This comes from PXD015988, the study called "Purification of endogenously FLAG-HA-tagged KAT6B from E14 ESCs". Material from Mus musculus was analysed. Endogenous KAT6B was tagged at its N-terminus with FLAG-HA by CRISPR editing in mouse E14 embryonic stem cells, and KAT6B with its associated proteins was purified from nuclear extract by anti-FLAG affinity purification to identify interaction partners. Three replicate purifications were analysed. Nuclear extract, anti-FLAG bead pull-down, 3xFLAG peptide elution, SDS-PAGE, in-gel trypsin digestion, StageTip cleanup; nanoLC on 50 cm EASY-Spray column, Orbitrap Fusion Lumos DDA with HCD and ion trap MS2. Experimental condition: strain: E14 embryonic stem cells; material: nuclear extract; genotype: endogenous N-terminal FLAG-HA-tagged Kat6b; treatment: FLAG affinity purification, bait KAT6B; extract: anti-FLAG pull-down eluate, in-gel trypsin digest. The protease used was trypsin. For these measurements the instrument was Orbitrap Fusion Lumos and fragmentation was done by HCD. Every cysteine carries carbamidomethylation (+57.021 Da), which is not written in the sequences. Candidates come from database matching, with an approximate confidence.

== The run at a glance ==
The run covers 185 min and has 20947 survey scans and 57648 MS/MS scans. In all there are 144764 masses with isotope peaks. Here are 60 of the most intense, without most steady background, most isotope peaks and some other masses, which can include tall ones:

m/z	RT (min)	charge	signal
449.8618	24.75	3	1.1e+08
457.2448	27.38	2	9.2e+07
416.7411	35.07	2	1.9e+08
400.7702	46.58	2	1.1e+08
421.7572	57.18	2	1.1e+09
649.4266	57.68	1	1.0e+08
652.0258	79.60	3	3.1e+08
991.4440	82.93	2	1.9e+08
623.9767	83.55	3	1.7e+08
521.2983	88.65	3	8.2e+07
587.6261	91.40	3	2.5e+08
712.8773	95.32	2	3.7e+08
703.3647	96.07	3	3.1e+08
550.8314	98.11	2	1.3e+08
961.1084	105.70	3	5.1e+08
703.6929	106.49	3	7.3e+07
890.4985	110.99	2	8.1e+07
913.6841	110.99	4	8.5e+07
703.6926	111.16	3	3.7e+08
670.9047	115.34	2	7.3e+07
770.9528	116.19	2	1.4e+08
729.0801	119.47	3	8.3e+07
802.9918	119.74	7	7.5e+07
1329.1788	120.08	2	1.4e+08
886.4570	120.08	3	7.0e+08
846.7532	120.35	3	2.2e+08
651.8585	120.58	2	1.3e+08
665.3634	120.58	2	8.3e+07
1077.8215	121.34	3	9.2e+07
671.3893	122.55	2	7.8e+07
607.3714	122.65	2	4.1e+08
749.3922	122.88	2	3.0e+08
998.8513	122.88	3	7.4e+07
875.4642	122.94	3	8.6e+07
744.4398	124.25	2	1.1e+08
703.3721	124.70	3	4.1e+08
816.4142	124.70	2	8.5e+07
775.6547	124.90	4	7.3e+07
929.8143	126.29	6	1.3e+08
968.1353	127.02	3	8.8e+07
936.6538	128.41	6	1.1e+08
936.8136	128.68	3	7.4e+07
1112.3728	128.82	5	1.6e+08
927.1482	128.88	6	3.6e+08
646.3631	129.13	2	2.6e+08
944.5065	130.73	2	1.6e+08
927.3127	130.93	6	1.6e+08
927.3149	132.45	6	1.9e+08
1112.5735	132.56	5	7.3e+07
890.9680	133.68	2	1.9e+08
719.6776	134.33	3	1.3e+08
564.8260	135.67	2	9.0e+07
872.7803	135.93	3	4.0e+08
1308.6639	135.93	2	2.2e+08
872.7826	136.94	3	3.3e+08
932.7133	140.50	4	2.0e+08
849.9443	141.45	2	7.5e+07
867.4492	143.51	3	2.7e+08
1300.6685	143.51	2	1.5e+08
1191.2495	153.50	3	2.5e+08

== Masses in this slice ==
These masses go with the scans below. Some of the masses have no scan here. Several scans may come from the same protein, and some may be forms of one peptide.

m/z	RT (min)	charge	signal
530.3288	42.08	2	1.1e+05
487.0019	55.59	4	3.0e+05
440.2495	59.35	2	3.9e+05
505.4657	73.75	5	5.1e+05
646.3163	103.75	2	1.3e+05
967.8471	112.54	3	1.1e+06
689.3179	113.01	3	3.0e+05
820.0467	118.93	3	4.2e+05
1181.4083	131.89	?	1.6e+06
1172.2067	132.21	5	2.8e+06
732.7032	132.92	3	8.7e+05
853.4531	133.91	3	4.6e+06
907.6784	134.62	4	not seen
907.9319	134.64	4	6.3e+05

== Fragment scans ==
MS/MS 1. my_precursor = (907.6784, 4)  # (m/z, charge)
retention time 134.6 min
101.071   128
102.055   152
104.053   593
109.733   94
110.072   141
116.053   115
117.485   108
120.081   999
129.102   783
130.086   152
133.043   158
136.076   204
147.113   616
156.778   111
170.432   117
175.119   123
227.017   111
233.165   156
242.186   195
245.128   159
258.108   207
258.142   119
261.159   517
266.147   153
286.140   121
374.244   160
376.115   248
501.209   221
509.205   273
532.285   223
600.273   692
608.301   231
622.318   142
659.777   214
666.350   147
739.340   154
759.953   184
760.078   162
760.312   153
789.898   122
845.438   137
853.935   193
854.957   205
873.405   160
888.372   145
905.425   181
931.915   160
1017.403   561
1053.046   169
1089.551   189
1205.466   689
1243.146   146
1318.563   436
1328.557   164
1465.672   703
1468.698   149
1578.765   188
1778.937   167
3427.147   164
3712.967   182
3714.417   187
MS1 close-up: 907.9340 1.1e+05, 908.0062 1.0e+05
Leading candidate: HAYEVCQEMGLMEDLLKLPFTNTEQECLVK as its M+2 isotope
Certainty: 90%
Protein: Protein ELYS (Ahctf1, Q8CJF7)
Fragment annotation: 147.113: y1+, 905.425: y7+, 1465.672: y12+, 1578.765: y13+, 789.898: y13++, 853.935: y14++, 501.209: b4+, 600.273: b5+, 760.312: b6+, 888.372: b7+, 1017.403: b8+, 509.205: b8++, 1205.466: b10+, 1318.563: b11+, 659.777: b11++, 129.102: y1-H2O+, 130.086: y1-NH3+, 845.438: y14-NH3++, 242.186: internal-LK, 245.128: internal-LM, 258.108: internal-QE, 376.115: internal-MED, 101.071: Imm-Q, 102.055: Imm-E, 104.053: Imm-M, 110.072: Imm-H, 120.081: Imm-F, 133.043: Imm-C(cam), 136.076: Imm-Y

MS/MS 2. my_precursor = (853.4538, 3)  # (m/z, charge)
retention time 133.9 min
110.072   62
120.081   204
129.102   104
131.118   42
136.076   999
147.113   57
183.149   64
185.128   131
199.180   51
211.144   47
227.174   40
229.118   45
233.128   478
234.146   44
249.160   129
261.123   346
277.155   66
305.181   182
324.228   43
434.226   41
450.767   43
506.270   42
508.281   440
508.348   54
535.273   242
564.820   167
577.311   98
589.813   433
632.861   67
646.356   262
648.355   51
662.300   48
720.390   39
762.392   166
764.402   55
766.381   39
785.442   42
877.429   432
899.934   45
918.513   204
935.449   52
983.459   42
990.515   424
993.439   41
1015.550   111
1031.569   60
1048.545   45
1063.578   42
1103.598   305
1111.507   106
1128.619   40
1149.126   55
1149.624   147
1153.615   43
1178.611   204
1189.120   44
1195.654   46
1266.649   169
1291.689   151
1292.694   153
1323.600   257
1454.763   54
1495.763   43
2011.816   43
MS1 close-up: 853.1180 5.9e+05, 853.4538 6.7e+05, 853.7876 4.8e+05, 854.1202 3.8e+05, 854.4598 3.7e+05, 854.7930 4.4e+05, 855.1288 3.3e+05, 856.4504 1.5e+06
Leading candidate: YPPASIHALLDIYLLDNITEASK as its M+1 isotope
Certainty: 99%
Protein: Protein ELYS (Ahctf1, Q8CJF7)
Fragment annotation: 147.113: y1+, 234.146: y2+, 305.181: y3+, 434.226: y4+, 535.273: y5+, 648.355: y6+, 762.392: y7+, 877.429: y8+, 990.515: y9+, 1103.598: y10+, 1266.649: y11+, 1149.126: y21++, 261.123: b2+, 766.381: b7+, 1063.578: b10+, 1178.611: b11+, 589.813: b11++, 1291.689: b12+, 646.356: b12++, 1454.763: b13+, 129.102: y1-H2O+, 1189.120: y22-NH3++, 1153.615: b21-H2O++, 233.128: a2+, 185.128: internal-AL, 199.180: internal-LL-CO, 227.174: internal-LL, 229.118: internal-LD, 249.160: internal-IY-CO, 277.155: internal-IY, 506.270: internal-PASIH, 577.311: internal-PASIHA, 110.072: Imm-H, 136.076: Imm-Y, 1149.624: y21++ M+1, 1292.694: b12+ M+1

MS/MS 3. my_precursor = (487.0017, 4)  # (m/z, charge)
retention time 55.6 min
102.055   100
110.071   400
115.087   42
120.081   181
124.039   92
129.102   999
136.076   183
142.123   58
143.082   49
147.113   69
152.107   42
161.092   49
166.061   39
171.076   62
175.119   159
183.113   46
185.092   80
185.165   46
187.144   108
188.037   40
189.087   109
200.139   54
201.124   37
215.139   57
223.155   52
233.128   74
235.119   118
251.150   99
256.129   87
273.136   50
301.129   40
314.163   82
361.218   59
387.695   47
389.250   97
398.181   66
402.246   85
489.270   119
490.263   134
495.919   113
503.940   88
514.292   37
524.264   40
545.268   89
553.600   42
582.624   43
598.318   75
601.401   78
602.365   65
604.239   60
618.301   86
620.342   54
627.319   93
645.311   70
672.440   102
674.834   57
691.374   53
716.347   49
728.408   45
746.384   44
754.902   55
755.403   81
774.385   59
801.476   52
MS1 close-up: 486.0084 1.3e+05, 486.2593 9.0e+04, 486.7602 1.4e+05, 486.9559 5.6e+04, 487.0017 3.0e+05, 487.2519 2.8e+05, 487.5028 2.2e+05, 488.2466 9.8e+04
Leading candidate: AKPYHLSTSSVFHEVSR
Certainty: 99%
Protein: Protein ELYS (Ahctf1, Q8CJF7)
Fragment annotation: 175.119: y1+, 361.218: y3+, 490.263: y4+, 627.319: y5+, 314.163: y5++, 774.385: y6+, 387.695: y6++, 524.264: y9++, 618.301: y11++, 495.919: y13+++, 582.624: y15+++, 200.139: b2+, 183.113: b2-NH3+, 398.181: internal-PYH, 102.055: Imm-E, 110.071: Imm-H, 120.081: Imm-F, 136.076: Imm-Y

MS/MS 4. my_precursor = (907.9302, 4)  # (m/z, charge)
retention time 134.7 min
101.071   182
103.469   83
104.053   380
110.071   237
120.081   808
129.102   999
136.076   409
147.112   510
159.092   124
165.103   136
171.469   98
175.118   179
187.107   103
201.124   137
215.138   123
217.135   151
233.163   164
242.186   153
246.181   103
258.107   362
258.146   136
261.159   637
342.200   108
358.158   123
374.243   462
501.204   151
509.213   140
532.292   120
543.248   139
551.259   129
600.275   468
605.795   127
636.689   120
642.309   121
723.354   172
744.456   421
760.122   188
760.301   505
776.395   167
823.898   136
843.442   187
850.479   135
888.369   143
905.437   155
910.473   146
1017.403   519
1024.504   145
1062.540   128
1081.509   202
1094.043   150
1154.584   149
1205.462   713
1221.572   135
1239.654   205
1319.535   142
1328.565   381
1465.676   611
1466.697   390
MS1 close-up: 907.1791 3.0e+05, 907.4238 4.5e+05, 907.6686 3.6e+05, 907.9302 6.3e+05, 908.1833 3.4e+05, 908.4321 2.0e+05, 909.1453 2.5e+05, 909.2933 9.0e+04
Leading candidate: HAYEVCQEMGLMEDLLKLPFTNTEQECLVK as its M+3 isotope
Certainty: 99%
Protein: Protein ELYS (Ahctf1, Q8CJF7)
Fragment annotation: 147.112: y1+, 246.181: y2+, 776.395: y6+, 905.437: y7+, 1221.572: y10+, 1465.676: y12+, 910.473: y15++, 1154.584: y19++, 1239.654: y21++, 501.204: b4+, 600.275: b5+, 760.301: b6+, 888.369: b7+, 1017.403: b8+, 509.213: b8++, 1205.462: b10+, 129.102: y1-H2O+, 242.186: internal-LK, 258.107: internal-QE, 342.200: internal-DLL, 358.158: internal-EDL, 101.071: Imm-Q, 104.053: Imm-M, 110.071: Imm-H, 120.081: Imm-F, 136.076: Imm-Y

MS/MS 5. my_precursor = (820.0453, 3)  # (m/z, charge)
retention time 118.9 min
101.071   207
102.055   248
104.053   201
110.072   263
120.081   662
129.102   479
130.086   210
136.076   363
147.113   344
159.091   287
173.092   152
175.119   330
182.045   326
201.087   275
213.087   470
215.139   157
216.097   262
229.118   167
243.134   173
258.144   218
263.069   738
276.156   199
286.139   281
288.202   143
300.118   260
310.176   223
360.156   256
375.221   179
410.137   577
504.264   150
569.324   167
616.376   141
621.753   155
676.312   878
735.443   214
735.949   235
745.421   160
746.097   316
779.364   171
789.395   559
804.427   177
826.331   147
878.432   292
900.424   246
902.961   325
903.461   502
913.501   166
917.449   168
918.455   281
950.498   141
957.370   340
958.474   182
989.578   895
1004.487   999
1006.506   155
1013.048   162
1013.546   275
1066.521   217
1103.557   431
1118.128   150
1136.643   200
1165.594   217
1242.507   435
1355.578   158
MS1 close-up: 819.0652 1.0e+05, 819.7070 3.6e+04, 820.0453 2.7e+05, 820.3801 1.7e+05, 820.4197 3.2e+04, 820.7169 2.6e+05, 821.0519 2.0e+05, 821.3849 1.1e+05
Leading candidate: WNHDCLMIDGLVSQLGDEVEK
Certainty: 90%
Protein: Protein ELYS (Ahctf1, Q8CJF7)
Fragment annotation: 147.113: y1+, 276.156: y2+, 375.221: y3+, 504.264: y4+, 676.312: y6+, 789.395: y7+, 917.449: y8+, 1004.487: y9+, 1103.557: y10+, 826.331: b6+, 957.370: b7+, 1242.507: b10+, 621.753: b10++, 1355.578: b11+, 129.102: y1-H2O+, 130.086: y1-NH3+, 258.144: y2-H2O+, 900.424: y8-NH3+, 286.139: internal-IDG, 360.156: internal-MID, 101.071: Imm-Q, 102.055: Imm-E, 104.053: Imm-M, 110.072: Imm-H, 159.091: Imm-W

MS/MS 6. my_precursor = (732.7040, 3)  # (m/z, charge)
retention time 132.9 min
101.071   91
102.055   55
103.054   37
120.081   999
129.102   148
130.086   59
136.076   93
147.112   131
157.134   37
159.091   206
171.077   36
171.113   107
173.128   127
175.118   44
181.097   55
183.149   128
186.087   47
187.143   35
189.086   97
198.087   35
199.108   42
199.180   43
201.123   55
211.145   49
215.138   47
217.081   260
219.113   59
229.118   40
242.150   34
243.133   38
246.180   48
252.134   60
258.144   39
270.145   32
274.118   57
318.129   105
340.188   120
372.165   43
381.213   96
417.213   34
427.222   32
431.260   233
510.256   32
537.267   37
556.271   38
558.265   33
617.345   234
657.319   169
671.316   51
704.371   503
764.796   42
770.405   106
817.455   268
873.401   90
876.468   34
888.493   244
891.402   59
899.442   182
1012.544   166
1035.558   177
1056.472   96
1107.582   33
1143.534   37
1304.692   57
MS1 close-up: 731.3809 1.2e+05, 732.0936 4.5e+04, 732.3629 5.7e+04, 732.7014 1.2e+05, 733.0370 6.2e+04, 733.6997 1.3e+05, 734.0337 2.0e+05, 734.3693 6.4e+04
Leading candidate: TDTPIESFPTAFAISWGQVK as its M+1 isotope
Certainty: 99%
Protein: Protein ELYS (Ahctf1, Q8CJF7)
Fragment annotation: 147.112: y1+, 246.180: y2+, 431.260: y4+, 617.345: y5+, 704.371: y6+, 817.455: y7+, 888.493: y8+, 1035.558: y9+, 1304.692: y12+, 217.081: b2+, 318.129: b3+, 891.402: b8+, 129.102: y1-H2O+, 130.086: y1-NH3+, 510.256: b5-H2O+, 873.401: b8-H2O+, 189.086: a2+, 171.113: internal-TP-CO, 173.128: internal-IS-CO, 181.097: internal-TP-H2O, 183.149: internal-PI-CO, 186.087: internal-GQ, 199.108: internal-TP, 201.123: internal-IS, 211.145: internal-PI, 215.138: internal-IE-CO, 219.113: internal-AF, 243.133: internal-IE, 252.134: internal-PTA-H2O, 270.145: internal-PTA, 274.118: internal-SW, 340.188: internal-PIE, 372.165: internal-WGQ, 417.213: internal-FPTA, 101.071: Imm-Q, 102.055: Imm-E, 120.081: Imm-F, 159.091: Imm-W

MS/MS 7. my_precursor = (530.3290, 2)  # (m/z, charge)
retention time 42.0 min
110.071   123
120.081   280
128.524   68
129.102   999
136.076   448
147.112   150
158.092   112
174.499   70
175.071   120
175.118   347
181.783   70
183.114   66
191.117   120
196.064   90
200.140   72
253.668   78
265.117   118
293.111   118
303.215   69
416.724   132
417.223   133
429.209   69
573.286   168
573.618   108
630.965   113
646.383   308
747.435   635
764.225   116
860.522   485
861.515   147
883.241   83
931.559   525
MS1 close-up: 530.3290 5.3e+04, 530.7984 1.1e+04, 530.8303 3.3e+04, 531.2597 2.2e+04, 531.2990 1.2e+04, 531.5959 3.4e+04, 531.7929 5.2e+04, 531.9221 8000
Leading candidate: KAITGTVLTR
Certainty: 99%
Protein: Protein ELYS (Ahctf1, Q8CJF7)
Fragment annotation: 175.118: y1+, 646.383: y6+, 747.435: y7+, 860.522: y8+, 931.559: y9+, 200.140: b2+, 158.092: y1-NH3+, 183.114: b2-NH3+

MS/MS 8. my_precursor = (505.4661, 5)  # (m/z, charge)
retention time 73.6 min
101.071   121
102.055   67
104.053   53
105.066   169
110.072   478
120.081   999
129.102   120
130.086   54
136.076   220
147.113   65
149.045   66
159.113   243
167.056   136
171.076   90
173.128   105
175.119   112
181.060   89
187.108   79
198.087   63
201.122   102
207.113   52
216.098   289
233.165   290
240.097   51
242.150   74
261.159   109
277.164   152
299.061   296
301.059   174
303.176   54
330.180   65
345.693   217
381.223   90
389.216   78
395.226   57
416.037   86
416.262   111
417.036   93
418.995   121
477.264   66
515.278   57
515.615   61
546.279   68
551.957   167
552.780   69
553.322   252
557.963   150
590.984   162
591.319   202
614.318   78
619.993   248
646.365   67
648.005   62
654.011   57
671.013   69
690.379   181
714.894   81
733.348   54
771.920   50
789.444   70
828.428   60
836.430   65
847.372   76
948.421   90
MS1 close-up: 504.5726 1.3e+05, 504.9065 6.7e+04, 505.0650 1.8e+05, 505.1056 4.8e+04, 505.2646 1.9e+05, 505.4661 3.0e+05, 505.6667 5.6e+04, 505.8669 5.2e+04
Leading candidate: FLQSSTSVENHEFLLVHHLQR as its M+2 isotope
Certainty: 99%
Protein: Protein ELYS (Ahctf1, Q8CJF7)
Fragment annotation: 175.119: y1+, 303.176: y2+, 416.262: y3+, 553.322: y4+, 277.164: y4++, 690.379: y5+, 345.693: y5++, 789.444: y6+, 395.226: y6++, 646.365: y10++, 714.894: y11++, 771.920: y12++, 836.430: y13++, 557.963: y13+++, 590.984: y14+++, 619.993: y15+++, 261.159: b2+, 389.216: b3+, 733.348: b7-H2O+, 233.165: a2+, 159.113: internal-SV-CO, 187.108: internal-SV, 198.087: internal-QS-H2O, 216.098: internal-QS, 242.150: internal-LQ, 101.071: Imm-Q, 102.055: Imm-E, 110.072: Imm-H, 120.081: Imm-F, 591.319: y14+++ M+1

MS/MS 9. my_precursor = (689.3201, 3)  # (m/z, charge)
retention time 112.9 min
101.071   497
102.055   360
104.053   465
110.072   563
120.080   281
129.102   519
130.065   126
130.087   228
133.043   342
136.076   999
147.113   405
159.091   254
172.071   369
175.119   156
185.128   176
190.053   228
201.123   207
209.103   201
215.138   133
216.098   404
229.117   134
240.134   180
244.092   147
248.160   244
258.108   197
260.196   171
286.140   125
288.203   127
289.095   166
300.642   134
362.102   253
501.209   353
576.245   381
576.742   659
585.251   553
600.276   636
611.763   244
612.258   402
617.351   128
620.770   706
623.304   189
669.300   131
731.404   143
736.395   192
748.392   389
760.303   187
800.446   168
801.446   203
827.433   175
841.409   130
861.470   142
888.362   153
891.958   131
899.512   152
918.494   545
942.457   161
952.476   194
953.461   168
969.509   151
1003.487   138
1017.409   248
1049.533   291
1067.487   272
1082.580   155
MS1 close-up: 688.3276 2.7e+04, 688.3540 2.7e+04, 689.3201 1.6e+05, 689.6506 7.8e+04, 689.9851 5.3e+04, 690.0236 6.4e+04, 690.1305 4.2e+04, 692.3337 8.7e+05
Leading candidate: HAYEVCQEMGLMEDLLK
Certainty: 99%
Protein: Protein ELYS (Ahctf1, Q8CJF7)
Fragment annotation: 147.113: y1+, 260.196: y2+, 617.351: y5+, 748.392: y6+, 861.470: y7+, 918.494: y8+, 1049.533: y9+, 209.103: b2+, 501.209: b4+, 600.276: b5+, 300.642: b5++, 760.303: b6+, 888.362: b7+, 1017.409: b8+, 129.102: y1-H2O+, 130.087: y1-NH3+, 101.071: Imm-Q, 102.055: Imm-E, 104.053: Imm-M, 110.072: Imm-H, 133.043: Imm-C(cam), 136.076: Imm-Y

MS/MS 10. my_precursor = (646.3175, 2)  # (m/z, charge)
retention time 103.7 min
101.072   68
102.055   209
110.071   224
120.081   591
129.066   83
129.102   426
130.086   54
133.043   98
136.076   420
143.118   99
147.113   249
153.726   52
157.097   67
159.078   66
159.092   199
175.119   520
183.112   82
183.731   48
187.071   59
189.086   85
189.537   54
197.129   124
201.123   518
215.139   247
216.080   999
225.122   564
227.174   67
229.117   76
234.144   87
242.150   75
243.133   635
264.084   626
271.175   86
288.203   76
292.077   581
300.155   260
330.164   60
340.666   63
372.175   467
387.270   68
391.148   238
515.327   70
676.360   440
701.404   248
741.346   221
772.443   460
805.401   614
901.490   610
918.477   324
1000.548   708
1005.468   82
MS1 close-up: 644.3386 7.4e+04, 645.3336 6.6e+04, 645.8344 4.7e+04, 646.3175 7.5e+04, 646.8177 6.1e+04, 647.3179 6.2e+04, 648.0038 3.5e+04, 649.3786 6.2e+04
Leading candidate: CMVEAWNLLR
Certainty: 99%
Protein: Protein ELYS (Ahctf1, Q8CJF7)
Fragment annotation: 175.119: y1+, 288.203: y2+, 515.327: y4+, 701.404: y5+, 772.443: y6+, 901.490: y7+, 1000.548: y8+, 292.077: b2+, 391.148: b3+, 271.175: y2-NH3+, 133.043: a1+, 264.084: a2+, 300.155: internal-VEA, 102.055: Imm-E, 159.092: Imm-W

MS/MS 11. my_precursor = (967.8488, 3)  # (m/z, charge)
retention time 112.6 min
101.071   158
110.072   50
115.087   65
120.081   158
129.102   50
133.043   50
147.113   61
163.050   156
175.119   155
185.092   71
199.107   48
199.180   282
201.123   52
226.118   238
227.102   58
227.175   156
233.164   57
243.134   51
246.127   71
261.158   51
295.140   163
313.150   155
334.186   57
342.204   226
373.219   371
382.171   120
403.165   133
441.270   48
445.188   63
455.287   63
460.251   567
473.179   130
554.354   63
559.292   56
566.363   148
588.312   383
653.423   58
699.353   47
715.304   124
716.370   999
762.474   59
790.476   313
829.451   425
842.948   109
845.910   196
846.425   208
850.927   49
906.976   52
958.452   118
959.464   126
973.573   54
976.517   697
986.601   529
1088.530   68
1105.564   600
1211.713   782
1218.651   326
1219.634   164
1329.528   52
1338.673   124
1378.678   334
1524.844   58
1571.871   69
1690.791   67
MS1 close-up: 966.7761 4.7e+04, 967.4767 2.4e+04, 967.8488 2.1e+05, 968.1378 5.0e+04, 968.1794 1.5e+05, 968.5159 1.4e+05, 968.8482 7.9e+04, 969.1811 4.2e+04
Leading candidate: LLDLVVHPVPQPSQCLEFIQQSPTR
Certainty: 99%
Protein: Protein ELYS (Ahctf1, Q8CJF7)
Fragment annotation: 175.119: y1+, 373.219: y3+, 460.251: y4+, 588.312: y5+, 716.370: y6+, 829.451: y7+, 976.517: y8+, 1105.564: y9+, 1218.651: y10+, 1378.678: y11+, 845.910: y14++, 227.175: b2+, 342.204: b3+, 455.287: b4+, 554.354: b5+, 653.423: b6+, 790.476: b7+, 986.601: b9+, 1211.713: b11+, 699.353: y6-NH3+, 1088.530: y9-NH3+, 199.180: a2+, 185.092: internal-PS, 199.107: internal-PT, 226.118: internal-PQ, 233.164: internal-FI-CO, 243.134: internal-LE, 261.158: internal-FI, 295.140: internal-QPS-H2O, 313.150: internal-QPS, 334.186: internal-VHP, 403.165: internal-CLE, 441.270: internal-LDLV, 473.179: internal-PSQC, 715.304: internal-PSQCLE, 101.071: Imm-Q, 110.072: Imm-H, 120.081: Imm-F, 133.043: Imm-C(cam)

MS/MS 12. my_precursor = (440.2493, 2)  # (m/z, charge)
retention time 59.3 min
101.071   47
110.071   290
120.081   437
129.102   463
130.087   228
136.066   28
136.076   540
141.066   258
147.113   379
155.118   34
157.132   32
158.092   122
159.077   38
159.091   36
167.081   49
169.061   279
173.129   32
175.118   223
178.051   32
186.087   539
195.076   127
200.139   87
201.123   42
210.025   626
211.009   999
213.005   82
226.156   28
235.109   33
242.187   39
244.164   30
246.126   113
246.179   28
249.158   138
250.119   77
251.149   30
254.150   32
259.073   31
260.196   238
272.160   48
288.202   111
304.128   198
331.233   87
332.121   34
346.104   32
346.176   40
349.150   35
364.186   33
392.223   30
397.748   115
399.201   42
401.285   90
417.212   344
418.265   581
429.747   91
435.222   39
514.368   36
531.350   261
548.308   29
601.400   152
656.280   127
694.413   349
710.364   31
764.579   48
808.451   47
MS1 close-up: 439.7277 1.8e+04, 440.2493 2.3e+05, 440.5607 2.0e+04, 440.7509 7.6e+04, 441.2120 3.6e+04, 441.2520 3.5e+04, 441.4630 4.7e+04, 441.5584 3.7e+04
Leading candidate: ANYISALK
Certainty: 99%
Protein: Protein ELYS (Ahctf1, Q8CJF7)
Fragment annotation: 147.113: y1+, 260.196: y2+, 331.233: y3+, 418.265: y4+, 531.350: y5+, 694.413: y6+, 808.451: y7+, 186.087: b2+, 349.150: b3+, 129.102: y1-H2O+, 130.087: y1-NH3+, 242.187: y2-H2O+, 201.123: y4-NH3++, 169.061: b2-NH3+, 332.121: b3-NH3+, 158.092: a2+, 254.150: internal-ISA-H2O, 272.160: internal-ISA, 346.176: internal-YIS-H2O, 364.186: internal-YIS, 435.222: internal-YISA, 136.076: Imm-Y

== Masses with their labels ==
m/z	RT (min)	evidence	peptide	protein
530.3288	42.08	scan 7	KAITGTVLTR	Ahctf1
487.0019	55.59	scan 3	AKPYHLSTSSVFHEVSR	Ahctf1
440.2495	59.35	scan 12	ANYISALK	Ahctf1
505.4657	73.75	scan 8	FLQSSTSVENHEFLLVHHLQR as its M+2 isotope	Ahctf1
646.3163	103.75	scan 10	CMVEAWNLLR	Ahctf1
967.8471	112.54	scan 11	LLDLVVHPVPQPSQCLEFIQQSPTR	Ahctf1
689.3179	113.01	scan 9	HAYEVCQEMGLMEDLLK	Ahctf1
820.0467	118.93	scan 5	WNHDCLMIDGLVSQLGDEVEK	Ahctf1
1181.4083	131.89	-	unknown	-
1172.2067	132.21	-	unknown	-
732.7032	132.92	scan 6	TDTPIESFPTAFAISWGQVK as its M+1 isotope	Ahctf1
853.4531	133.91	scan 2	YPPASIHALLDIYLLDNITEASK as its M+1 isotope	Ahctf1
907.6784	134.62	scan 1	HAYEVCQEMGLMEDLLKLPFTNTEQECLVK as its M+2 isotope	Ahctf1
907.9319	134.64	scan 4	HAYEVCQEMGLMEDLLKLPFTNTEQECLVK as its M+3 isotope	Ahctf1

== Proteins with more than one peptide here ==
- Scans 1, 2, 3, 4, 5, 6, 7, 8, 9, 10, 11 and 12: 11 peptides of Protein ELYS (Ahctf1, Q8CJF7). These scans cover residues 718-738, 750-772, 791-810, 888-897, 911-969, 1016-1032, 1042-1051 and 1117-1141 of its 2243 residues.